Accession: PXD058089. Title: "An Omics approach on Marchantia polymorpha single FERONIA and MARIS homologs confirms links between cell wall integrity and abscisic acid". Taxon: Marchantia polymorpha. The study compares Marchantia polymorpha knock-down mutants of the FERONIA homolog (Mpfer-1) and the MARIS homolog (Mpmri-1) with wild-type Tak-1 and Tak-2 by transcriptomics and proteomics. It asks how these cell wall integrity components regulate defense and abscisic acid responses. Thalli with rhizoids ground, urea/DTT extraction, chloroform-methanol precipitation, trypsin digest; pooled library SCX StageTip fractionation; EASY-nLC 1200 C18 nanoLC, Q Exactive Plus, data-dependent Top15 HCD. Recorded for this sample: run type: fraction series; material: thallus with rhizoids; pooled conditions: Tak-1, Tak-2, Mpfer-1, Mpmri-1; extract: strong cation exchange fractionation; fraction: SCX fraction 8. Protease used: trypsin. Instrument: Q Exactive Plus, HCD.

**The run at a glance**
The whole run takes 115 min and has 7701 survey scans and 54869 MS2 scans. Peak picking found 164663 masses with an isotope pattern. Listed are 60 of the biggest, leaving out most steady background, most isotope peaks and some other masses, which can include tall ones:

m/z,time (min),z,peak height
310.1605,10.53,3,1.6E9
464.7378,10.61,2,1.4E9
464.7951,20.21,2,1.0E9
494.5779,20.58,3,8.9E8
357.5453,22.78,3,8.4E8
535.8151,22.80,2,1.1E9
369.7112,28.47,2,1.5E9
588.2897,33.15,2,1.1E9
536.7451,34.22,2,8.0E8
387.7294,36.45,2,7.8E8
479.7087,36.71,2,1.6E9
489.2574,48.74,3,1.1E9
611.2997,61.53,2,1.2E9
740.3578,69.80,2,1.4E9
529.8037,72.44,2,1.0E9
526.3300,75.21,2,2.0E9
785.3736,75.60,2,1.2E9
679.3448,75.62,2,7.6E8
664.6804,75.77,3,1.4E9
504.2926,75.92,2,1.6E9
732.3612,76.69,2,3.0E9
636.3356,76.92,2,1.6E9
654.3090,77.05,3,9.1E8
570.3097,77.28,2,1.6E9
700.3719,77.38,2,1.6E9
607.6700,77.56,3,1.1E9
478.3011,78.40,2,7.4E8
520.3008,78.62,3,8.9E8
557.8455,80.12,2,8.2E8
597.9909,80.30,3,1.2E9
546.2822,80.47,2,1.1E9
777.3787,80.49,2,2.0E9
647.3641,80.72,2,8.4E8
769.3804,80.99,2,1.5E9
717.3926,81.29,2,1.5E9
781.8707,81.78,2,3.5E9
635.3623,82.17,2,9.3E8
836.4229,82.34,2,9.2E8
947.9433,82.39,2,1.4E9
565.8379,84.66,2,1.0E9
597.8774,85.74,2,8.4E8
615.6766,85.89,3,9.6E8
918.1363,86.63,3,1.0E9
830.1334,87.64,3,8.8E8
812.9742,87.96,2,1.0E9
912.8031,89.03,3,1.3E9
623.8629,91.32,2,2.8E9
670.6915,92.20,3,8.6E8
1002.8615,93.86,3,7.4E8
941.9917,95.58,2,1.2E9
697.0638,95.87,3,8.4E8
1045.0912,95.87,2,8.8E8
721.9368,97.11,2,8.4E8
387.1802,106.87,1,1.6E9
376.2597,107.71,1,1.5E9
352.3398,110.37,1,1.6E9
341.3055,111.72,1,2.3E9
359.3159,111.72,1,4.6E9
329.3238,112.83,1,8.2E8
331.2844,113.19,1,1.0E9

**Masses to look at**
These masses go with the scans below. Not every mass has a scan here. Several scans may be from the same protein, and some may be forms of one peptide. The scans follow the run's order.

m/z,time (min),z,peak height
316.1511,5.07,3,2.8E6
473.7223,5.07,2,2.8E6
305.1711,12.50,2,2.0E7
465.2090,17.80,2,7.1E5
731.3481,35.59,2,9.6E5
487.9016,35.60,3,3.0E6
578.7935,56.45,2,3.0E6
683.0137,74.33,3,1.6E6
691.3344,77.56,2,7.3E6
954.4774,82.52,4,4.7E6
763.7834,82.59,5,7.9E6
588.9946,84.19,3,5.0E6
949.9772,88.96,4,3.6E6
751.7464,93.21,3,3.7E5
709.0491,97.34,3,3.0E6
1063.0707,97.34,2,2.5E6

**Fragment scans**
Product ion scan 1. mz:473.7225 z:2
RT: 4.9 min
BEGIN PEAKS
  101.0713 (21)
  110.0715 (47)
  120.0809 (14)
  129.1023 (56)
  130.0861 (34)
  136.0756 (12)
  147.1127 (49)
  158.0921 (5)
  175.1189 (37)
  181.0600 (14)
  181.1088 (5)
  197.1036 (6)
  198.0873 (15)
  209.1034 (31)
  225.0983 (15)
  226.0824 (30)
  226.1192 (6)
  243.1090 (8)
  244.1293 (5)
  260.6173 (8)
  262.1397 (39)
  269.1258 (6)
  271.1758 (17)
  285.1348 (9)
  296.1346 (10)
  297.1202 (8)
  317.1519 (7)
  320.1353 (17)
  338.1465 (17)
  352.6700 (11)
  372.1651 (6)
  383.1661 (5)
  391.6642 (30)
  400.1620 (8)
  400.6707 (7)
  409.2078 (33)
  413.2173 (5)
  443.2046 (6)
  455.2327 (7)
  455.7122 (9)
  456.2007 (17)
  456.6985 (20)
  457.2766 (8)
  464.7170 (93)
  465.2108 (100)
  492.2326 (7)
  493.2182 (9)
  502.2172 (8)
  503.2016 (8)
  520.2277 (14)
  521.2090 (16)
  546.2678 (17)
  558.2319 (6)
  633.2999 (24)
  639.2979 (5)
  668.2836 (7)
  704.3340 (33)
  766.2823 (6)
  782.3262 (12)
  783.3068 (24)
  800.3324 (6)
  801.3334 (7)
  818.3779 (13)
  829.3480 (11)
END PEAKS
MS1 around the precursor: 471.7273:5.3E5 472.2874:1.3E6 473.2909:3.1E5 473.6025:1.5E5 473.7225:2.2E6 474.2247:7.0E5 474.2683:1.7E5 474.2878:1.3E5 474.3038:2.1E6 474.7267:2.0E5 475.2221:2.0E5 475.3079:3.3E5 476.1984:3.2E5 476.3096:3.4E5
Assignment: QNASHFDK
Match probability: 99%
Identified fragments:
BEGIN PEAKS
  101.0713 (21) (a1)
  110.0715 (47) (immonium H)
  120.0809 (14) (immonium F)
  129.1023 (56) (y1-H2O)
  130.0861 (34) (y1-NH3)
  136.0756 (12) (?)
  147.1127 (49) (y1)
  158.0921 (5) (?)
  175.1189 (37) (?)
  181.0600 (14) (?)
  181.1088 (5) (?)
  197.1036 (6) (?)
  198.0873 (15) (?)
  209.1034 (31) (?)
  225.0983 (15) (b2-H2O)
  226.0824 (30) (b2-NH3)
  226.1192 (6) (?)
  243.1090 (8) (b2)
  244.1293 (5) (y2-H2O)
  260.6173 (8) (b5-H2O^2)
  262.1397 (39) (y2)
  269.1258 (6) (?)
  271.1758 (17) (?)
  285.1348 (9) (int. HF)
  296.1346 (10) (b3-H2O)
  297.1202 (8) (b3-NH3)
  317.1519 (7) (y5^2)
  320.1353 (17) (?)
  338.1465 (17) (?)
  352.6700 (11) (y6^2)
  372.1651 (6) (int. SHF)
  383.1661 (5) (b4-H2O)
  391.6642 (30) (b7-H2O^2)
  400.1620 (8) (int. HFD)
  400.6707 (7) (b7^2)
  409.2078 (33) (y3)
  413.2173 (5) (?)
  443.2046 (6) (int. ASHF)
  455.2327 (7) (?)
  455.7122 (9) (?)
  456.2007 (17) (?)
  456.6985 (20) (?)
  457.2766 (8) (?)
  464.7170 (93) (parent-H2O^2)
  465.2108 (100) (parent-NH3^2)
  492.2326 (7) (?)
  493.2182 (9) (?)
  502.2172 (8) (?)
  503.2016 (8) (?)
  520.2277 (14) (b5-H2O)
  521.2090 (16) (b5-NH3)
  546.2678 (17) (y4)
  558.2319 (6) (?)
  633.2999 (24) (y5)
  639.2979 (5) (?)
  668.2836 (7) (b6-NH3)
  704.3340 (33) (y6)
  766.2823 (6) (?)
  782.3262 (12) (b7-H2O)
  783.3068 (24) (b7-NH3)
  800.3324 (6) (b7)
  801.3334 (7) (?)
  818.3779 (13) (y7)
  829.3480 (11) (?)
END PEAKS

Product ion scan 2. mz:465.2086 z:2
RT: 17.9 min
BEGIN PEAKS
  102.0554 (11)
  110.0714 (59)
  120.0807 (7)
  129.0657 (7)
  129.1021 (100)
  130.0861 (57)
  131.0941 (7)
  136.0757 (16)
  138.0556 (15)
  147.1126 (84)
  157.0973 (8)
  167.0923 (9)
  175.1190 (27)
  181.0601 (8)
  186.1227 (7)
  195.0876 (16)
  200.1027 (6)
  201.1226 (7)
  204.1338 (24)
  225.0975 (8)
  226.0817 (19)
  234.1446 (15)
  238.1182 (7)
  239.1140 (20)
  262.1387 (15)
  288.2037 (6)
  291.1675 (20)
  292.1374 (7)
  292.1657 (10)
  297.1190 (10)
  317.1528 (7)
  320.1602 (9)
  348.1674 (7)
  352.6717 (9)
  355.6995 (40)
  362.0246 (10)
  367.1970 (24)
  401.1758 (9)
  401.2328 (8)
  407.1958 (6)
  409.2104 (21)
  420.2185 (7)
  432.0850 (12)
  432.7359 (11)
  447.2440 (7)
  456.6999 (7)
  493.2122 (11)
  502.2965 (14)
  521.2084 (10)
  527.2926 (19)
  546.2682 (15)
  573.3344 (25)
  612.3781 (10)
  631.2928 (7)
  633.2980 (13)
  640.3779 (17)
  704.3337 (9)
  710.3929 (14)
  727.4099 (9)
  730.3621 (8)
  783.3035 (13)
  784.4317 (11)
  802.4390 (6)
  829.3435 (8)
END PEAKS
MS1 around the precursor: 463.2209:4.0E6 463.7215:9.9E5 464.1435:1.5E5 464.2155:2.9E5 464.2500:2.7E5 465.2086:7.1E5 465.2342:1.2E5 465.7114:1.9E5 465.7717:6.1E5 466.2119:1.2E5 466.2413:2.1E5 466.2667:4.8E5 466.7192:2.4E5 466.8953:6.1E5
Against scan 1, the neutral mass is about 17.03 Da lighter. The peaks in common include scan 1's y1, y2, y3, y4, y5, y5^2, y6 and y6^2. Moved by the same mass: scan 1's b2 to 226.0817, b7 to 783.3035.
Assignment: (pyro)-QNASHFDK
Match probability: 99%
Identified fragments:
BEGIN PEAKS
  102.0554 (11) (?)
  110.0714 (59) (immonium H)
  120.0807 (7) (immonium F)
  129.0657 (7) (?)
  129.1021 (100) (y1-H2O)
  130.0861 (57) (y1-NH3)
  131.0941 (7) (?)
  136.0757 (16) (?)
  138.0556 (15) (?)
  147.1126 (84) (y1)
  157.0973 (8) (?)
  167.0923 (9) (?)
  175.1190 (27) (?)
  181.0601 (8) (?)
  186.1227 (7) (?)
  195.0876 (16) (?)
  200.1027 (6) (?)
  201.1226 (7) (?)
  204.1338 (24) (?)
  225.0975 (8) (?)
  226.0817 (19) (b2)
  234.1446 (15) (?)
  238.1182 (7) (?)
  239.1140 (20) (?)
  262.1387 (15) (y2)
  288.2037 (6) (?)
  291.1675 (20) (?)
  292.1374 (7) (?)
  292.1657 (10) (?)
  297.1190 (10) (b3)
  317.1528 (7) (y5^2)
  320.1602 (9) (?)
  348.1674 (7) (?)
  352.6717 (9) (y6^2)
  355.6995 (40) (?)
  362.0246 (10) (?)
  367.1970 (24) (?)
  401.1758 (9) (y7-NH3^2)
  401.2328 (8) (?)
  407.1958 (6) (?)
  409.2104 (21) (y3)
  420.2185 (7) (?)
  432.0850 (12) (?)
  432.7359 (11) (?)
  447.2440 (7) (?)
  456.6999 (7) (parent-NH3^2)
  493.2122 (11) (a5)
  502.2965 (14) (?)
  521.2084 (10) (b5)
  527.2926 (19) (?)
  546.2682 (15) (y4)
  573.3344 (25) (?)
  612.3781 (10) (?)
  631.2928 (7) (?)
  633.2980 (13) (y5)
  640.3779 (17) (?)
  704.3337 (9) (y6)
  710.3929 (14) (?)
  727.4099 (9) (?)
  730.3621 (8) (?)
  783.3035 (13) (b7)
  784.4317 (11) (?)
  802.4390 (6) (?)
  829.3435 (8) (?)
END PEAKS

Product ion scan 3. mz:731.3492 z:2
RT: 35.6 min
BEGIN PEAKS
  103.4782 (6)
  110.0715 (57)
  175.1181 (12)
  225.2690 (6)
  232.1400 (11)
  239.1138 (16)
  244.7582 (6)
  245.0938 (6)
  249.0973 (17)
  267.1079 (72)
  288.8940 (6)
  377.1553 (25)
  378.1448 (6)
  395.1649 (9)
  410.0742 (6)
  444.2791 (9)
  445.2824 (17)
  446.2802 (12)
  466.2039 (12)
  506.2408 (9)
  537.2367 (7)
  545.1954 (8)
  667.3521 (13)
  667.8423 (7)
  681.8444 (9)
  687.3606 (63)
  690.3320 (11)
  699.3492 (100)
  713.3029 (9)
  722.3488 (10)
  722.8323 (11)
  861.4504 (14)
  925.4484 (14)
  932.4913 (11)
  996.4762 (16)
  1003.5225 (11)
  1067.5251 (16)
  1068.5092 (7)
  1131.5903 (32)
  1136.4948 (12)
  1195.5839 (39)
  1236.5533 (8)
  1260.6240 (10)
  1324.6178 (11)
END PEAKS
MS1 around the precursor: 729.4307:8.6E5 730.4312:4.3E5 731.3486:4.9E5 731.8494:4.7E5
Assignment: HEQAAGFM(ox)AATVGR
Match probability: 99%
Identified fragments:
BEGIN PEAKS
  103.4782 (6) (?)
  110.0715 (57) (immonium H)
  175.1181 (12) (y1)
  225.2690 (6) (?)
  232.1400 (11) (y2)
  239.1138 (16) (a2)
  244.7582 (6) (?)
  245.0938 (6) (?)
  249.0973 (17) (b2-H2O)
  267.1079 (72) (b2)
  288.8940 (6) (?)
  377.1553 (25) (b3-H2O)
  378.1448 (6) (b3-NH3)
  395.1649 (9) (b3)
  410.0742 (6) (?)
  444.2791 (9) (?)
  445.2824 (17) (?)
  446.2802 (12) (?)
  466.2039 (12) (b4)
  506.2408 (9) (?)
  537.2367 (7) (b5)
  545.1954 (8) (?)
  667.3521 (13) (?)
  667.8423 (7) (?)
  681.8444 (9) (?)
  687.3606 (63) (?)
  690.3320 (11) (?)
  699.3492 (100) (parent-CH4SO^2)
  713.3029 (9) (?)
  722.3488 (10) (parent-H2O^2)
  722.8323 (11) (parent-NH3^2)
  861.4504 (14) (y9-CH4SO)
  925.4484 (14) (y9)
  932.4913 (11) (y10-CH4SO)
  996.4762 (16) (y10)
  1003.5225 (11) (y11-CH4SO)
  1067.5251 (16) (y11)
  1068.5092 (7) (?)
  1131.5903 (32) (y12-CH4SO)
  1136.4948 (12) (?)
  1195.5839 (39) (y12)
  1236.5533 (8) (?)
  1260.6240 (10) (y13-CH4SO)
  1324.6178 (11) (y13)
END PEAKS

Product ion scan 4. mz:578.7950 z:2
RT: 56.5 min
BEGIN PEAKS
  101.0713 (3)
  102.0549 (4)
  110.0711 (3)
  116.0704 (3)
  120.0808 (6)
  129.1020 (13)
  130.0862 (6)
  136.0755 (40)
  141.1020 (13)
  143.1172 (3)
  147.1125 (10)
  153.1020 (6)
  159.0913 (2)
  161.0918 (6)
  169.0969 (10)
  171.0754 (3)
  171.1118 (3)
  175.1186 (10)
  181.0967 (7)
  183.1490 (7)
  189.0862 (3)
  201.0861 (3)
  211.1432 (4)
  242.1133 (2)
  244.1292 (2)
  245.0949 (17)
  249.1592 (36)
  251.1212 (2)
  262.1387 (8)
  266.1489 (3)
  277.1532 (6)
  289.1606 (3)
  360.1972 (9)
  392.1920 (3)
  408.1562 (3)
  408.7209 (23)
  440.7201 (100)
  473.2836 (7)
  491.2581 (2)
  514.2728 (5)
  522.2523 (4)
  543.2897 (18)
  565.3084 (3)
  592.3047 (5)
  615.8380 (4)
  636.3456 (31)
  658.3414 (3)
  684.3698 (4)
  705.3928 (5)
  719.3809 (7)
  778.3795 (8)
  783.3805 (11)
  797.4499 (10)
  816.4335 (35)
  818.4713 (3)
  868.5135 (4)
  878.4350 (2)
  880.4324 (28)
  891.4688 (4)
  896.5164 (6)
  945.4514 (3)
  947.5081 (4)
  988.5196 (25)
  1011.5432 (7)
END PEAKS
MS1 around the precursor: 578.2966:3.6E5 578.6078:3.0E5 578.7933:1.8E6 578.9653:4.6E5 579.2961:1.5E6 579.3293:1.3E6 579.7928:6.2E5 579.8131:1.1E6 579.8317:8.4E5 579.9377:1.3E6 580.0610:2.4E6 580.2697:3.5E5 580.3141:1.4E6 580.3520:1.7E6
Assignment: LYPM(ox)YLANR
Match probability: 99%
Identified fragments:
BEGIN PEAKS
  101.0713 (3) (?)
  102.0549 (4) (?)
  110.0711 (3) (?)
  116.0704 (3) (?)
  120.0808 (6) (?)
  129.1020 (13) (?)
  130.0862 (6) (?)
  136.0755 (40) (immonium Y)
  141.1020 (13) (?)
  143.1172 (3) (?)
  147.1125 (10) (?)
  153.1020 (6) (?)
  159.0913 (2) (?)
  161.0918 (6) (?)
  169.0969 (10) (?)
  171.0754 (3) (?)
  171.1118 (3) (?)
  175.1186 (10) (y1)
  181.0967 (7) (?)
  183.1490 (7) (?)
  189.0862 (3) (?)
  201.0861 (3) (?)
  211.1432 (4) (?)
  242.1133 (2) (?)
  244.1292 (2) (?)
  245.0949 (17) (int. PM(ox))
  249.1592 (36) (a2)
  251.1212 (2) (?)
  262.1387 (8) (?)
  266.1489 (3) (?)
  277.1532 (6) (b2)
  289.1606 (3) (y2)
  360.1972 (9) (y3)
  392.1920 (3) (y6^2)
  408.1562 (3) (int. YPM(ox))
  408.7209 (23) (y7-CH4SO^2)
  440.7201 (100) (y7^2)
  473.2836 (7) (y4)
  491.2581 (2) (?)
  514.2728 (5) (?)
  522.2523 (4) (y8^2)
  543.2897 (18) (?)
  565.3084 (3) (?)
  592.3047 (5) (?)
  615.8380 (4) (?)
  636.3456 (31) (y5)
  658.3414 (3) (?)
  684.3698 (4) (?)
  705.3928 (5) (?)
  719.3809 (7) (y6-CH4SO)
  778.3795 (8) (?)
  783.3805 (11) (y6)
  797.4499 (10) (?)
  816.4335 (35) (y7-CH4SO)
  818.4713 (3) (?)
  868.5135 (4) (?)
  878.4350 (2) (?)
  880.4324 (28) (y7)
  891.4688 (4) (?)
  896.5164 (6) (?)
  945.4514 (3) (?)
  947.5081 (4) (?)
  988.5196 (25) (?)
  1011.5432 (7) (?)
END PEAKS

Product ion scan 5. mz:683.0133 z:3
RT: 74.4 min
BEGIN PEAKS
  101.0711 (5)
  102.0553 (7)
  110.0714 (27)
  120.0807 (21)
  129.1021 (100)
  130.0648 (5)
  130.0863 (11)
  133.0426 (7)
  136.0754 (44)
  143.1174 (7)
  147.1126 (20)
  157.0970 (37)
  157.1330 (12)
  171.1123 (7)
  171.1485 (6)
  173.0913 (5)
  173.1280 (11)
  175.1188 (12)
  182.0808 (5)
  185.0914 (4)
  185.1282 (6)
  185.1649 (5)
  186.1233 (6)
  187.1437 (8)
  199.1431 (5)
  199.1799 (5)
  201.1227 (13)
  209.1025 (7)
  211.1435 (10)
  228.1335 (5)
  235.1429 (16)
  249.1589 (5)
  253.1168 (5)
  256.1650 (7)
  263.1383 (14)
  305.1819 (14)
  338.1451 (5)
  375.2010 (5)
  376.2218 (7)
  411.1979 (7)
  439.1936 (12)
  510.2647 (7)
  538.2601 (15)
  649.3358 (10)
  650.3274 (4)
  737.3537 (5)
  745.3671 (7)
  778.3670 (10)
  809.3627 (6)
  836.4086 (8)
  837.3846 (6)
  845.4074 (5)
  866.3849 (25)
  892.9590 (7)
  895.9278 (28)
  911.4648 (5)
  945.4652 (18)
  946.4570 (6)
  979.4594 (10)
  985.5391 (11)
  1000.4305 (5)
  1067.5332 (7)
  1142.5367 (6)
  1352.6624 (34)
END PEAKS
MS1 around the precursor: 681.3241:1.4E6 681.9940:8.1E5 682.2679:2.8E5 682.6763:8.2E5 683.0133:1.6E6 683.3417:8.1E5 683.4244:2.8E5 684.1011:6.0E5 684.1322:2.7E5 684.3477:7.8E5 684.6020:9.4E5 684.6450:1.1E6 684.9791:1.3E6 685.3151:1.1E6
Assignment: GVVTEAHPLYLGC(cam)C(cam)ALSAK selected as M+1
Match probability: 99%
Identified fragments:
BEGIN PEAKS
  101.0711 (5) (?)
  102.0553 (7) (immonium E)
  110.0714 (27) (immonium H)
  120.0807 (21) (?)
  129.1021 (100) (a2)
  130.0648 (5) (?)
  130.0863 (11) (y1-NH3)
  133.0426 (7) (immonium C(cam))
  136.0754 (44) (immonium Y)
  143.1174 (7) (int. LG-CO)
  147.1126 (20) (y1)
  157.0970 (37) (b2)
  157.1330 (12) (int. AL-CO)
  171.1123 (7) (int. LG)
  171.1485 (6) (int. VV-CO)
  173.0913 (5) (?)
  173.1280 (11) (?)
  175.1188 (12) (?)
  182.0808 (5) (?)
  185.0914 (4) (?)
  185.1282 (6) (int. AL)
  185.1649 (5) (?)
  186.1233 (6) (?)
  187.1437 (8) (?)
  199.1431 (5) (int. VV)
  199.1799 (5) (?)
  201.1227 (13) (y2-NH3)
  209.1025 (7) (int. AH)
  211.1435 (10) (int. PL)
  228.1335 (5) (?)
  235.1429 (16) (?)
  249.1589 (5) (?)
  253.1168 (5) (?)
  256.1650 (7) (b3)
  263.1383 (14) (?)
  305.1819 (14) (y3)
  338.1451 (5) (int. EAH)
  375.2010 (5) (?)
  376.2218 (7) (?)
  411.1979 (7) (?)
  439.1936 (12) (int. TEAH)
  510.2647 (7) (?)
  538.2601 (15) (?)
  649.3358 (10) (y6)
  650.3274 (4) (?)
  737.3537 (5) (?)
  745.3671 (7) (y13^2)
  778.3670 (10) (?)
  809.3627 (6) (y7)
  836.4086 (8) (y15-H2O^2)
  837.3846 (6) (?)
  845.4074 (5) (y15^2)
  866.3849 (25) (y8)
  892.9590 (7) (?)
  895.9278 (28) (y16^2)
  911.4648 (5) (?)
  945.4652 (18) (y17^2)
  946.4570 (6) (?)
  979.4594 (10) (y9)
  985.5391 (11) (?)
  1000.4305 (5) (?)
  1067.5332 (7) (?)
  1142.5367 (6) (y10)
  1352.6624 (34) (y12)
END PEAKS

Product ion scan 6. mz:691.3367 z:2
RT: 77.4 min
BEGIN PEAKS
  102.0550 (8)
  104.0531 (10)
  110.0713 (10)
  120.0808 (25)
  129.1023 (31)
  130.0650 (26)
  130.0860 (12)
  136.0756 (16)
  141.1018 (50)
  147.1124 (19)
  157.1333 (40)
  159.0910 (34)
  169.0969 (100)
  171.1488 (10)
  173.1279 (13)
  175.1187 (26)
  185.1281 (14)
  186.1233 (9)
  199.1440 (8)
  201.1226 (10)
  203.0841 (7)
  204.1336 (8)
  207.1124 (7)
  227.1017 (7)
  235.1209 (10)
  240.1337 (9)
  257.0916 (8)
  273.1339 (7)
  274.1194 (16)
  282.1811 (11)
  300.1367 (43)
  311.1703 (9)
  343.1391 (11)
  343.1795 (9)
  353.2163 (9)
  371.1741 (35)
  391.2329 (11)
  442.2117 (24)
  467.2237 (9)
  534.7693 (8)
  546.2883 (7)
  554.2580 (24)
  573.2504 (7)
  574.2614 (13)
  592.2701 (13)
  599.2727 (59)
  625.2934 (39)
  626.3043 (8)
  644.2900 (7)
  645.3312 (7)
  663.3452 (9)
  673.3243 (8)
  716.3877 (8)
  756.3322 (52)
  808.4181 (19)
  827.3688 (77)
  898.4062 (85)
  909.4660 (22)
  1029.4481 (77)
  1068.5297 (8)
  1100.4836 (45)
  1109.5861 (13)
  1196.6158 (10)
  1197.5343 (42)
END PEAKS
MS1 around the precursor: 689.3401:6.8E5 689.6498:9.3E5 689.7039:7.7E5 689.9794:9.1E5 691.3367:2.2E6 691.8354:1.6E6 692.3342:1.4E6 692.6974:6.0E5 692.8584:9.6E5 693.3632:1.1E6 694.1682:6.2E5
Assignment: ALPAMAAMASYER
Match probability: 99%
Identified fragments:
BEGIN PEAKS
  102.0550 (8) (immonium E)
  104.0531 (10) (immonium M)
  110.0713 (10) (?)
  120.0808 (25) (?)
  129.1023 (31) (?)
  130.0650 (26) (?)
  130.0860 (12) (?)
  136.0756 (16) (immonium Y)
  141.1018 (50) (int. PA-CO)
  147.1124 (19) (?)
  157.1333 (40) (a2)
  159.0910 (34) (?)
  169.0969 (100) (int. PA)
  171.1488 (10) (?)
  173.1279 (13) (?)
  175.1187 (26) (y1)
  185.1281 (14) (b2)
  186.1233 (9) (?)
  199.1440 (8) (?)
  201.1226 (10) (?)
  203.0841 (7) (int. AM)
  204.1336 (8) (?)
  207.1124 (7) (?)
  227.1017 (7) (?)
  235.1209 (10) (?)
  240.1337 (9) (?)
  257.0916 (8) (?)
  273.1339 (7) (?)
  274.1194 (16) (?)
  282.1811 (11) (b3)
  300.1367 (43) (int. PAM)
  311.1703 (9) (?)
  343.1391 (11) (?)
  343.1795 (9) (?)
  353.2163 (9) (b4)
  371.1741 (35) (int. PAMA)
  391.2329 (11) (?)
  442.2117 (24) (int. PAMAA)
  467.2237 (9) (y3)
  534.7693 (8) (?)
  546.2883 (7) (?)
  554.2580 (24) (y4)
  573.2504 (7) (int. PAMAAM)
  574.2614 (13) (?)
  592.2701 (13) (?)
  599.2727 (59) (y11^2)
  625.2934 (39) (y5)
  626.3043 (8) (?)
  644.2900 (7) (?)
  645.3312 (7) (?)
  663.3452 (9) (?)
  673.3243 (8) (?)
  716.3877 (8) (?)
  756.3322 (52) (y6)
  808.4181 (19) (?)
  827.3688 (77) (y7)
  898.4062 (85) (y8)
  909.4660 (22) (?)
  1029.4481 (77) (y9)
  1068.5297 (8) (?)
  1100.4836 (45) (y10)
  1109.5861 (13) (?)
  1196.6158 (10) (?)
  1197.5343 (42) (y11)
END PEAKS
Looks chimeric with: WSSLTGFSEQIK/2 at m/z 691.85, with y1 (147.1124); b2 (274.1194); y7 (808.4181); y8 (909.4660); y10 (1109.5861); y11 (1196.6158)

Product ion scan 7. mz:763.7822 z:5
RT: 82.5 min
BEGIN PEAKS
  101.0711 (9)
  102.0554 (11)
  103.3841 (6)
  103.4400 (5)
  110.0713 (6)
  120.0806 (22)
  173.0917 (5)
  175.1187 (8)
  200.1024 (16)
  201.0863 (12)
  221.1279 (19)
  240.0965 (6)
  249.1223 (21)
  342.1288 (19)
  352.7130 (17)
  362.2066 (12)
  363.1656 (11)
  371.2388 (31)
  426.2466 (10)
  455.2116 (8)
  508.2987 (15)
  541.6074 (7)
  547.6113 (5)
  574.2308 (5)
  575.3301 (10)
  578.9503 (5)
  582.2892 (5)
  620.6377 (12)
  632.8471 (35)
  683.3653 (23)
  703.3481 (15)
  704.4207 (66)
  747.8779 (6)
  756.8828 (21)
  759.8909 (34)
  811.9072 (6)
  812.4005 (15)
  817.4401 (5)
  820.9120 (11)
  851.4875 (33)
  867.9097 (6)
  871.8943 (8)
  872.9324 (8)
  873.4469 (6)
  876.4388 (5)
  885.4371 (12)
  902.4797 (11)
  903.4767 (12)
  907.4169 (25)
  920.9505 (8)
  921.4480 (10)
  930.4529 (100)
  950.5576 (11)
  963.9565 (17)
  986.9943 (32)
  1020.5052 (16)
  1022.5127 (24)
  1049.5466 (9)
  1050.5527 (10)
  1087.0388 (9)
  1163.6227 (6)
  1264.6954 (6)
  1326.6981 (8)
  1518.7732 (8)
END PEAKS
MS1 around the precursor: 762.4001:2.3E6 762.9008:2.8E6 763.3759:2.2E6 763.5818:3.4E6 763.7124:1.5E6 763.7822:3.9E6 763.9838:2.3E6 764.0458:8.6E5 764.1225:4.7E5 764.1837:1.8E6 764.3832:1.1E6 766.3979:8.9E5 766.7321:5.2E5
Assignment: VSEEEKPGAVHLELPEDIAEQM(ox)TDAQVFPVHPVR selected as M+2
Match probability: 99%
Identified fragments:
BEGIN PEAKS
  101.0711 (9) (immonium Q)
  102.0554 (11) (immonium E)
  103.3841 (6) (?)
  103.4400 (5) (?)
  110.0713 (6) (immonium H)
  120.0806 (22) (immonium F)
  173.0917 (5) (int. AE-CO)
  175.1187 (8) (y1)
  200.1024 (16) (int. AQ)
  201.0863 (12) (int. AE)
  221.1279 (19) (?)
  240.0965 (6) (?)
  249.1223 (21) (?)
  342.1288 (19) (int. PED)
  352.7130 (17) (y6^2)
  362.2066 (12) (?)
  363.1656 (11) (?)
  371.2388 (31) (y3)
  426.2466 (10) (y7^2)
  455.2116 (8) (int. LPED)
  508.2987 (15) (y4)
  541.6074 (7) (?)
  547.6113 (5) (y14^3)
  574.2308 (5) (b5)
  575.3301 (10) (y10^2)
  578.9503 (5) (?)
  582.2892 (5) (b11^2)
  620.6377 (12) (b17^3)
  632.8471 (35) (y11^2)
  683.3653 (23) (y12^2)
  703.3481 (15) (b13^2)
  704.4207 (66) (y6)
  747.8779 (6) (y13-H2O^2)
  756.8828 (21) (y13^2)
  759.8909 (34) (b14^2)
  811.9072 (6) (y14-H2O^2)
  812.4005 (15) (y14-NH3^2)
  817.4401 (5) (?)
  820.9120 (11) (y14^2)
  851.4875 (33) (y7)
  867.9097 (6) (?)
  871.8943 (8) (?)
  872.9324 (8) (b16^2)
  873.4469 (6) (?)
  876.4388 (5) (?)
  885.4371 (12) (y15^2)
  902.4797 (11) (?)
  903.4767 (12) (?)
  907.4169 (25) (?)
  920.9505 (8) (y16^2)
  921.4480 (10) (b17-H2O^2)
  930.4529 (100) (b17^2)
  950.5576 (11) (y8)
  963.9565 (17) (?)
  986.9943 (32) (b18^2)
  1020.5052 (16) (?)
  1022.5127 (24) (b19^2)
  1049.5466 (9) (?)
  1050.5527 (10) (?)
  1087.0388 (9) (b20^2)
  1163.6227 (6) (?)
  1264.6954 (6) (?)
  1326.6981 (8) (?)
  1518.7732 (8) (b14)
END PEAKS

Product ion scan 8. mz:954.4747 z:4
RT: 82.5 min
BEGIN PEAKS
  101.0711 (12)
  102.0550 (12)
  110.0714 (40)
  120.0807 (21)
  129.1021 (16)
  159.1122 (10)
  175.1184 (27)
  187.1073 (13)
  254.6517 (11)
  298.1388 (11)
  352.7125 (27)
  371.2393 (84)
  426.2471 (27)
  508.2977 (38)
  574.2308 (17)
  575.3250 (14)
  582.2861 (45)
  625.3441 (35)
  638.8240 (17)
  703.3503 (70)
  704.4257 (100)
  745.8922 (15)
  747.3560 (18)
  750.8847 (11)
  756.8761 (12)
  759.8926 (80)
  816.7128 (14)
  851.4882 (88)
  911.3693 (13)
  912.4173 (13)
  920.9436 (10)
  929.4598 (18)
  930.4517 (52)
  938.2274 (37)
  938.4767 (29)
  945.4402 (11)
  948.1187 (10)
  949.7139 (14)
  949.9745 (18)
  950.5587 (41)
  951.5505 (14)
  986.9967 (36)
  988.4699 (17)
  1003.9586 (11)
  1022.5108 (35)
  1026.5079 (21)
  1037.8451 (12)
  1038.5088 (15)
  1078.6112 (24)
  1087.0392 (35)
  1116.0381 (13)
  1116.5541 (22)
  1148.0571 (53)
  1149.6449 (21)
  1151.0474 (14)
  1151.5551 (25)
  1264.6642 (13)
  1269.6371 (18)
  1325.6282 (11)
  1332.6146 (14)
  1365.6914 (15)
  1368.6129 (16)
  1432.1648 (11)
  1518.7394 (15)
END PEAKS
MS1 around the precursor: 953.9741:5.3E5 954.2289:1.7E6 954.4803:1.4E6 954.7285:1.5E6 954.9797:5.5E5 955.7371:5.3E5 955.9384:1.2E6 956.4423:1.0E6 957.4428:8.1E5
Assignment: VSEEEKPGAVHLELPEDIAEQM(ox)TDAQVFPVHPVR selected as M+2
Match probability: 99%
Identified fragments:
BEGIN PEAKS
  101.0711 (12) (immonium Q)
  102.0550 (12) (immonium E)
  110.0714 (40) (immonium H)
  120.0807 (21) (immonium F)
  129.1021 (16) (?)
  159.1122 (10) (a2)
  175.1184 (27) (y1)
  187.1073 (13) (b2)
  254.6517 (11) (y4^2)
  298.1388 (11) (b3-H2O)
  352.7125 (27) (y6^2)
  371.2393 (84) (y3)
  426.2471 (27) (y7^2)
  508.2977 (38) (y4)
  574.2308 (17) (b5)
  575.3250 (14) (y10^2)
  582.2861 (45) (b11^2)
  625.3441 (35) (?)
  638.8240 (17) (b12^2)
  703.3503 (70) (b13^2)
  704.4257 (100) (y6)
  745.8922 (15) (?)
  747.3560 (18) (?)
  750.8847 (11) (b14-H2O^2)
  756.8761 (12) (y13^2)
  759.8926 (80) (b14^2)
  816.7128 (14) (b22^3)
  851.4882 (88) (y7)
  911.3693 (13) (?)
  912.4173 (13) (b25^3)
  920.9436 (10) (y16^2)
  929.4598 (18) (?)
  930.4517 (52) (b17^2)
  938.2274 (37) (?)
  938.4767 (29) (?)
  945.4402 (11) (?)
  948.1187 (10) (?)
  949.7139 (14) (parent-NH3^4)
  949.9745 (18) (?)
  950.5587 (41) (y8)
  951.5505 (14) (?)
  986.9967 (36) (b18^2)
  988.4699 (17) (?)
  1003.9586 (11) (?)
  1022.5108 (35) (b19^2)
  1026.5079 (21) (b10)
  1037.8451 (12) (y28^3)
  1038.5088 (15) (?)
  1078.6112 (24) (y9)
  1087.0392 (35) (b20^2)
  1116.0381 (13) (?)
  1116.5541 (22) (?)
  1148.0571 (53) (y20^2)
  1149.6449 (21) (y10)
  1151.0474 (14) (b21^2)
  1151.5551 (25) (b21^2 13C)
  1264.6642 (13) (y11)
  1269.6371 (18) (?)
  1325.6282 (11) (?)
  1332.6146 (14) (b24^2)
  1365.6914 (15) (?)
  1368.6129 (16) (?)
  1432.1648 (11) (b26^2)
  1518.7394 (15) (?)
END PEAKS

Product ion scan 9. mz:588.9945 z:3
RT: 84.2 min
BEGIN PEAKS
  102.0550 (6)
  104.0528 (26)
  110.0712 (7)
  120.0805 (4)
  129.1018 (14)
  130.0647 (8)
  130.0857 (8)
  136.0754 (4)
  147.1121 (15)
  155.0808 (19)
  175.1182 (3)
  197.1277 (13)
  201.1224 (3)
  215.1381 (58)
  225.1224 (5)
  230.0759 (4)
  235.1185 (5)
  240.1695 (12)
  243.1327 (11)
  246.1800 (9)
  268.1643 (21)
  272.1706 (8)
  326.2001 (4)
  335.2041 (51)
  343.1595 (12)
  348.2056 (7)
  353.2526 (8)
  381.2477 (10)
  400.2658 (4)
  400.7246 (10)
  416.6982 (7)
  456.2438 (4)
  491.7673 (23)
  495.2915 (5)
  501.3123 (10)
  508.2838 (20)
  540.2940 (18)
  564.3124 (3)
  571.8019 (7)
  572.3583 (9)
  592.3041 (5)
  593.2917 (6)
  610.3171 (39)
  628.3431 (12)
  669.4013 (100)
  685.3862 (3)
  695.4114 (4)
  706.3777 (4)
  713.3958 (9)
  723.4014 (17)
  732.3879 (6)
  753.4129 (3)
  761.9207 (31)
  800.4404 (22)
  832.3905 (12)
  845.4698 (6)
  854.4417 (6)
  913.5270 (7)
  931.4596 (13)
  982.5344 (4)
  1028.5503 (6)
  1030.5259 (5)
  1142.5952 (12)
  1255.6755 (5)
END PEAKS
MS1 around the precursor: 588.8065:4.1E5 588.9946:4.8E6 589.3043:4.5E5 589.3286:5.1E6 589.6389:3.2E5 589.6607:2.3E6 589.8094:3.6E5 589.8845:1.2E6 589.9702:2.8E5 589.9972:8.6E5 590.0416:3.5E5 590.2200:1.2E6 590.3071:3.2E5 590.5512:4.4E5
Assignment: ELPGIINDIMPATKPR
Match probability: 99%
Identified fragments:
BEGIN PEAKS
  102.0550 (6) (a1)
  104.0528 (26) (immonium M)
  110.0712 (7) (?)
  120.0805 (4) (?)
  129.1018 (14) (?)
  130.0647 (8) (?)
  130.0857 (8) (?)
  136.0754 (4) (?)
  147.1121 (15) (?)
  155.0808 (19) (int. PG)
  175.1182 (3) (y1)
  197.1277 (13) (?)
  201.1224 (3) (?)
  215.1381 (58) (a2)
  225.1224 (5) (b2-H2O)
  230.0759 (4) (int. ND)
  235.1185 (5) (?)
  240.1695 (12) (?)
  243.1327 (11) (b2)
  246.1800 (9) (?)
  268.1643 (21) (int. LPG)
  272.1706 (8) (y2)
  326.2001 (4) (y6-H2O^2)
  335.2041 (51) (y6^2)
  343.1595 (12) (int. IND)
  348.2056 (7) (?)
  353.2526 (8) (?)
  381.2477 (10) (int. LPGI)
  400.2658 (4) (y3)
  400.7246 (10) (y7^2)
  416.6982 (7) (?)
  456.2438 (4) (int. IIND)
  491.7673 (23) (?)
  495.2915 (5) (int. PGIIN)
  501.3123 (10) (y4)
  508.2838 (20) (y14^3)
  540.2940 (18) (?)
  564.3124 (3) (?)
  571.8019 (7) (y10^2)
  572.3583 (9) (?)
  592.3041 (5) (?)
  593.2917 (6) (?)
  610.3171 (39) (int. PGIIND)
  628.3431 (12) (y11^2)
  669.4013 (100) (y6)
  685.3862 (3) (?)
  695.4114 (4) (?)
  706.3777 (4) (?)
  713.3958 (9) (y13^2)
  723.4014 (17) (?)
  732.3879 (6) (?)
  753.4129 (3) (y14-NH3^2)
  761.9207 (31) (y14^2)
  800.4404 (22) (y7)
  832.3905 (12) (?)
  845.4698 (6) (?)
  854.4417 (6) (?)
  913.5270 (7) (y8)
  931.4596 (13) (?)
  982.5344 (4) (?)
  1028.5503 (6) (y9)
  1030.5259 (5) (?)
  1142.5952 (12) (y10)
  1255.6755 (5) (y11)
END PEAKS

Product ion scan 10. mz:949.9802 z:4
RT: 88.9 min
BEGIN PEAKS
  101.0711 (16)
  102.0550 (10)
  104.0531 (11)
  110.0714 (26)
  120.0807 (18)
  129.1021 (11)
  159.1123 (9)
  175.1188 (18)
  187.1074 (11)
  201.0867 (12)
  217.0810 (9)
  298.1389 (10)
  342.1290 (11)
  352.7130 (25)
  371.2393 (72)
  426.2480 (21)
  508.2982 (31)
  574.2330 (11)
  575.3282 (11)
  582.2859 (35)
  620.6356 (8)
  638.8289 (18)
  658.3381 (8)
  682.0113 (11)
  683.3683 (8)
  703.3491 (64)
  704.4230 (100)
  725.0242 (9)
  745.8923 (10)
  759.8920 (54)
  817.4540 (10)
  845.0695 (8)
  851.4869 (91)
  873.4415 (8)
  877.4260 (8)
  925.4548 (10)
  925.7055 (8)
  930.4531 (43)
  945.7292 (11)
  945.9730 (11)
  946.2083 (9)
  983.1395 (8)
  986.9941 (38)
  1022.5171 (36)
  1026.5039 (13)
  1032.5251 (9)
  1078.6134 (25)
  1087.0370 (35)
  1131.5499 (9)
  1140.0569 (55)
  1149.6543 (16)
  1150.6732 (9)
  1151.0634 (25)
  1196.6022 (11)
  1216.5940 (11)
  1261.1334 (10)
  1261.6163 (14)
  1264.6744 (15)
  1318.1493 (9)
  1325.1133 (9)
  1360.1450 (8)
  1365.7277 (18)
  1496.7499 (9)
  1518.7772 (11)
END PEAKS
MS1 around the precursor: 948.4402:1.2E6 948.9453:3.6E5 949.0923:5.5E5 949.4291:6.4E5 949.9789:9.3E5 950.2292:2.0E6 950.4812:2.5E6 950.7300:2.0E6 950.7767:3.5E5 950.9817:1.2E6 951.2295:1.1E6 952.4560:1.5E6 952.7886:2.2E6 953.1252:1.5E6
Assignment: VSEEEKPGAVHLELPEDIAEQMTDAQVFPVHPVR
Match probability: 99%
Identified fragments:
BEGIN PEAKS
  101.0711 (16) (immonium Q)
  102.0550 (10) (immonium E)
  104.0531 (11) (immonium M)
  110.0714 (26) (immonium H)
  120.0807 (18) (immonium F)
  129.1021 (11) (?)
  159.1123 (9) (a2)
  175.1188 (18) (y1)
  187.1074 (11) (b2)
  201.0867 (12) (int. AE)
  217.0810 (9) (int. SE)
  298.1389 (10) (b3-H2O)
  342.1290 (11) (int. PED)
  352.7130 (25) (y6^2)
  371.2393 (72) (y3)
  426.2480 (21) (y7^2)
  508.2982 (31) (y4)
  574.2330 (11) (b5)
  575.3282 (11) (y10^2)
  582.2859 (35) (b11^2)
  620.6356 (8) (b17^3)
  638.8289 (18) (b12^2)
  658.3381 (8) (b18^3)
  682.0113 (11) (b19^3)
  683.3683 (8) (y12^2)
  703.3491 (64) (b13^2)
  704.4230 (100) (y6)
  725.0242 (9) (b20^3)
  745.8923 (10) (?)
  759.8920 (54) (b14^2)
  817.4540 (10) (?)
  845.0695 (8) (b23^3)
  851.4869 (91) (y7)
  873.4415 (8) (?)
  877.4260 (8) (y15^2)
  925.4548 (10) (?)
  925.7055 (8) (?)
  930.4531 (43) (b17^2)
  945.7292 (11) (parent-NH3^4)
  945.9730 (11) (parent-NH3^4 13C)
  946.2083 (9) (?)
  983.1395 (8) (?)
  986.9941 (38) (b18^2)
  1022.5171 (36) (b19^2)
  1026.5039 (13) (b10)
  1032.5251 (9) (y28^3)
  1078.6134 (25) (y9)
  1087.0370 (35) (b20^2)
  1131.5499 (9) (y20-NH3^2)
  1140.0569 (55) (y20^2)
  1149.6543 (16) (y10)
  1150.6732 (9) (?)
  1151.0634 (25) (b21^2)
  1196.6022 (11) (y21^2)
  1216.5940 (11) (b22^2)
  1261.1334 (10) (y22^2)
  1261.6163 (14) (?)
  1264.6744 (15) (y11)
  1318.1493 (9) (?)
  1325.1133 (9) (?)
  1360.1450 (8) (b25^2)
  1365.7277 (18) (y12)
  1496.7499 (9) (y13)
  1518.7772 (11) (b14)
END PEAKS

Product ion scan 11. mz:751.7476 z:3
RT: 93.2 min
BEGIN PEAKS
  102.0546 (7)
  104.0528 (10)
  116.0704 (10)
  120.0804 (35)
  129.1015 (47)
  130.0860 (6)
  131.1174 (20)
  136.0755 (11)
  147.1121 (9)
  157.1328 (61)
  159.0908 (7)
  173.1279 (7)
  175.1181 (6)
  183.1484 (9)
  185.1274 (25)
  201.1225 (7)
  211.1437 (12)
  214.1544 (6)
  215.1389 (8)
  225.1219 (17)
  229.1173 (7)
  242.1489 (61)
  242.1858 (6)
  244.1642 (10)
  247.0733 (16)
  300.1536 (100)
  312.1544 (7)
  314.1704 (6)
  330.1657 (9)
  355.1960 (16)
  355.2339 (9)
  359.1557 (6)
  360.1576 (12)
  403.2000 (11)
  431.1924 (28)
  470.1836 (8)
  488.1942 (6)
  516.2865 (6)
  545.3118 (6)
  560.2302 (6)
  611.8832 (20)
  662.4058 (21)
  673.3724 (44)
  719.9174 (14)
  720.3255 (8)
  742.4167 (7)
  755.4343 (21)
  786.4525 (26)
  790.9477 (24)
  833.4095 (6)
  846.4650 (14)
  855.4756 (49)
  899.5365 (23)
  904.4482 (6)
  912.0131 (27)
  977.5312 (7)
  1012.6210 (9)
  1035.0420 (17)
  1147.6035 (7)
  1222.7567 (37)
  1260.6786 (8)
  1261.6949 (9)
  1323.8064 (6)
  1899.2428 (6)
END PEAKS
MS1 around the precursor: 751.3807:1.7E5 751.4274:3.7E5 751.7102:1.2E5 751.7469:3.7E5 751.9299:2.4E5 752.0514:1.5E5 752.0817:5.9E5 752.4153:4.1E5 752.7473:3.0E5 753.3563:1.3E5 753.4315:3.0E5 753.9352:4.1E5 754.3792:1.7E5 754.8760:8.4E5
Assignment: AIDMIEAADTPLLLIGAGANRK
Match probability: 99%
Identified fragments:
BEGIN PEAKS
  102.0546 (7) (immonium E)
  104.0528 (10) (immonium M)
  116.0704 (10) (?)
  120.0804 (35) (?)
  129.1015 (47) (y1-H2O)
  130.0860 (6) (y1-NH3)
  131.1174 (20) (?)
  136.0755 (11) (?)
  147.1121 (9) (y1)
  157.1328 (61) (a2)
  159.0908 (7) (?)
  173.1279 (7) (?)
  175.1181 (6) (?)
  183.1484 (9) (int. PL-CO)
  185.1274 (25) (b2)
  201.1225 (7) (int. ID-CO)
  211.1437 (12) (int. PL)
  214.1544 (6) (?)
  215.1389 (8) (?)
  225.1219 (17) (?)
  229.1173 (7) (int. ID)
  242.1489 (61) (int. IGA)
  242.1858 (6) (?)
  244.1642 (10) (?)
  247.0733 (16) (int. DM)
  300.1536 (100) (b3)
  312.1544 (7) (?)
  314.1704 (6) (int. IEA)
  330.1657 (9) (?)
  355.1960 (16) (?)
  355.2339 (9) (int. LIGA)
  359.1557 (6) (int. AADT)
  360.1576 (12) (int. IDM)
  403.2000 (11) (a4)
  431.1924 (28) (b4)
  470.1836 (8) (?)
  488.1942 (6) (?)
  516.2865 (6) (?)
  545.3118 (6) (y5)
  560.2302 (6) (?)
  611.8832 (20) (y12^2)
  662.4058 (21) (y13^2)
  673.3724 (44) (y7)
  719.9174 (14) (y14^2)
  720.3255 (8) (?)
  742.4167 (7) (?)
  755.4343 (21) (y15^2)
  786.4525 (26) (y8)
  790.9477 (24) (y16^2)
  833.4095 (6) (?)
  846.4650 (14) (y17-H2O^2)
  855.4756 (49) (y17^2)
  899.5365 (23) (y9)
  904.4482 (6) (?)
  912.0131 (27) (y18^2)
  977.5312 (7) (y19^2)
  1012.6210 (9) (y10)
  1035.0420 (17) (y20^2)
  1147.6035 (7) (?)
  1222.7567 (37) (y12)
  1260.6786 (8) (?)
  1261.6949 (9) (?)
  1323.8064 (6) (y13)
  1899.2428 (6) (?)
END PEAKS

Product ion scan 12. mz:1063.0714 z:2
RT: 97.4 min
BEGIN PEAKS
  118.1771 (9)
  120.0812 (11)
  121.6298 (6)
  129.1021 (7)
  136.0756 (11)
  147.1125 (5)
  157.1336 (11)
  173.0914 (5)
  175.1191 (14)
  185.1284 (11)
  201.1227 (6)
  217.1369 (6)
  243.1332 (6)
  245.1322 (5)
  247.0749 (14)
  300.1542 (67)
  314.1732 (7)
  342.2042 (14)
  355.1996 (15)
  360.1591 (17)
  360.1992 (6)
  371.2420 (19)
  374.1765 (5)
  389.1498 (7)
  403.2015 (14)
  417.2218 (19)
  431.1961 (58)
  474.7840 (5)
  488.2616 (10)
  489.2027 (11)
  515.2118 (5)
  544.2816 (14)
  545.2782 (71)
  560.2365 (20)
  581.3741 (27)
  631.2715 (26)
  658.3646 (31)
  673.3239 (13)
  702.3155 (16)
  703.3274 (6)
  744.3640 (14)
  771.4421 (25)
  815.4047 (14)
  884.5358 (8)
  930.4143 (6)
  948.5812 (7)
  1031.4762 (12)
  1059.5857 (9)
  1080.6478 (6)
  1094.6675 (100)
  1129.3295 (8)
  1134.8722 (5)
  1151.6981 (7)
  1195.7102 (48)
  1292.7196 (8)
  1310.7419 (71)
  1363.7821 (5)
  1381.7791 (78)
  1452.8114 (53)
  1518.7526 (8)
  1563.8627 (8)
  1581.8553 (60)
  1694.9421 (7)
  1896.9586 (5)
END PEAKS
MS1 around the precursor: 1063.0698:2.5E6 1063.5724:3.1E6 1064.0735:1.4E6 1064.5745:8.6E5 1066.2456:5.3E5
Compared with scan 11, this peptide measures about 128.09 Da lighter. Recurring here: that scan's b2, b3 and b4. Shifted by that mass: scan 11's y5 to 417.2218 (y4 here), y7 to 545.2782 (y6 here), y8 to 658.3646 (y7 here), y9 to 771.4421 (y8 here), y10 to 884.5358 (y9 here).
Assignment: AIDMIEAADTPLLLIGAGANR
Match probability: 99%
Identified fragments:
BEGIN PEAKS
  118.1771 (9) (?)
  120.0812 (11) (?)
  121.6298 (6) (?)
  129.1021 (7) (?)
  136.0756 (11) (?)
  147.1125 (5) (?)
  157.1336 (11) (a2)
  173.0914 (5) (?)
  175.1191 (14) (y1)
  185.1284 (11) (b2)
  201.1227 (6) (?)
  217.1369 (6) (int. MI-CO)
  243.1332 (6) (int. IE)
  245.1322 (5) (int. MI)
  247.0749 (14) (int. DM)
  300.1542 (67) (b3)
  314.1732 (7) (int. IEA)
  342.2042 (14) (?)
  355.1996 (15) (?)
  360.1591 (17) (int. IDM)
  360.1992 (6) (y3)
  371.2420 (19) (?)
  374.1765 (5) (int. MIE)
  389.1498 (7) (?)
  403.2015 (14) (a4)
  417.2218 (19) (y4)
  431.1961 (58) (b4)
  474.7840 (5) (?)
  488.2616 (10) (y5)
  489.2027 (11) (int. DMIE)
  515.2118 (5) (?)
  544.2816 (14) (b5)
  545.2782 (71) (y6)
  560.2365 (20) (?)
  581.3741 (27) (?)
  631.2715 (26) (?)
  658.3646 (31) (y7)
  673.3239 (13) (b6)
  702.3155 (16) (?)
  703.3274 (6) (?)
  744.3640 (14) (b7)
  771.4421 (25) (y8)
  815.4047 (14) (b8)
  884.5358 (8) (y9)
  930.4143 (6) (b9)
  948.5812 (7) (?)
  1031.4762 (12) (b10)
  1059.5857 (9) (?)
  1080.6478 (6) (?)
  1094.6675 (100) (y11)
  1129.3295 (8) (?)
  1134.8722 (5) (?)
  1151.6981 (7) (?)
  1195.7102 (48) (y12)
  1292.7196 (8) (y13-H2O)
  1310.7419 (71) (y13)
  1363.7821 (5) (y14-H2O)
  1381.7791 (78) (y14)
  1452.8114 (53) (y15)
  1518.7526 (8) (?)
  1563.8627 (8) (y16-H2O)
  1581.8553 (60) (y16)
  1694.9421 (7) (y17)
  1896.9586 (5) (?)
END PEAKS

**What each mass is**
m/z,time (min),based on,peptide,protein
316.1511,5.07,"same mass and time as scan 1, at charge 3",QNASHFDK,NADP-dependent glyceraldehyde-3-phosphate dehydrogenase (A0AAF6AUQ1)
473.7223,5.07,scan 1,QNASHFDK,NADP-dependent glyceraldehyde-3-phosphate dehydrogenase (A0AAF6AUQ1)
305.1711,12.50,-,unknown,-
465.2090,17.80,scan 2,(pyro)-QNASHFDK,NADP-dependent glyceraldehyde-3-phosphate dehydrogenase (A0AAF6AUQ1)
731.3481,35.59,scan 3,HEQAAGFM(ox)AATVGR,NADP-dependent glyceraldehyde-3-phosphate dehydrogenase (A0AAF6AUQ1)
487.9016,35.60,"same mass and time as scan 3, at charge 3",HEQAAGFM(ox)AATVGR,NADP-dependent glyceraldehyde-3-phosphate dehydrogenase (A0AAF6AUQ1)
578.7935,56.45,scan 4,LYPM(ox)YLANR,NADP-dependent glyceraldehyde-3-phosphate dehydrogenase (A0AAF6AUQ1)
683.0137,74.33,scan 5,GVVTEAHPLYLGC(cam)C(cam)ALSAK selected as M+1,NADP-dependent glyceraldehyde-3-phosphate dehydrogenase (A0AAF6AUQ1)
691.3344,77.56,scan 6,ALPAMAAMASYER,NADP-dependent glyceraldehyde-3-phosphate dehydrogenase (A0AAF6AUQ1)
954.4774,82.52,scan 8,VSEEEKPGAVHLELPEDIAEQM(ox)TDAQVFPVHPVR selected as M+2,NADP-dependent glyceraldehyde-3-phosphate dehydrogenase (A0AAF6AUQ1)
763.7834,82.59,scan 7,VSEEEKPGAVHLELPEDIAEQM(ox)TDAQVFPVHPVR selected as M+2,NADP-dependent glyceraldehyde-3-phosphate dehydrogenase (A0AAF6AUQ1)
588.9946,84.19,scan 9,ELPGIINDIMPATKPR,NADP-dependent glyceraldehyde-3-phosphate dehydrogenase (A0AAF6AUQ1)
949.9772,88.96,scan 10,VSEEEKPGAVHLELPEDIAEQMTDAQVFPVHPVR,NADP-dependent glyceraldehyde-3-phosphate dehydrogenase (A0AAF6AUQ1)
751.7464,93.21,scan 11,AIDMIEAADTPLLLIGAGANRK,NADP-dependent glyceraldehyde-3-phosphate dehydrogenase (A0AAF6AUQ1)
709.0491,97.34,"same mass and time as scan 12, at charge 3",AIDMIEAADTPLLLIGAGANR,NADP-dependent glyceraldehyde-3-phosphate dehydrogenase (A0AAF6AUQ1)
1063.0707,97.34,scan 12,AIDMIEAADTPLLLIGAGANR,NADP-dependent glyceraldehyde-3-phosphate dehydrogenase (A0AAF6AUQ1)

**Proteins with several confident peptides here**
- Scans 1, 2, 3, 4, 5, 6, 7, 8, 9, 10, 11 and 12: 9 peptides of NADP-dependent glyceraldehyde-3-phosphate dehydrogenase (Mp_1g26970, A0AAF6AUQ1). These scans cover residues 48-61, 146-179, 191-212, 237-255, 472-479, 543-558, 642-650 and 690-702 of its 1117 residues.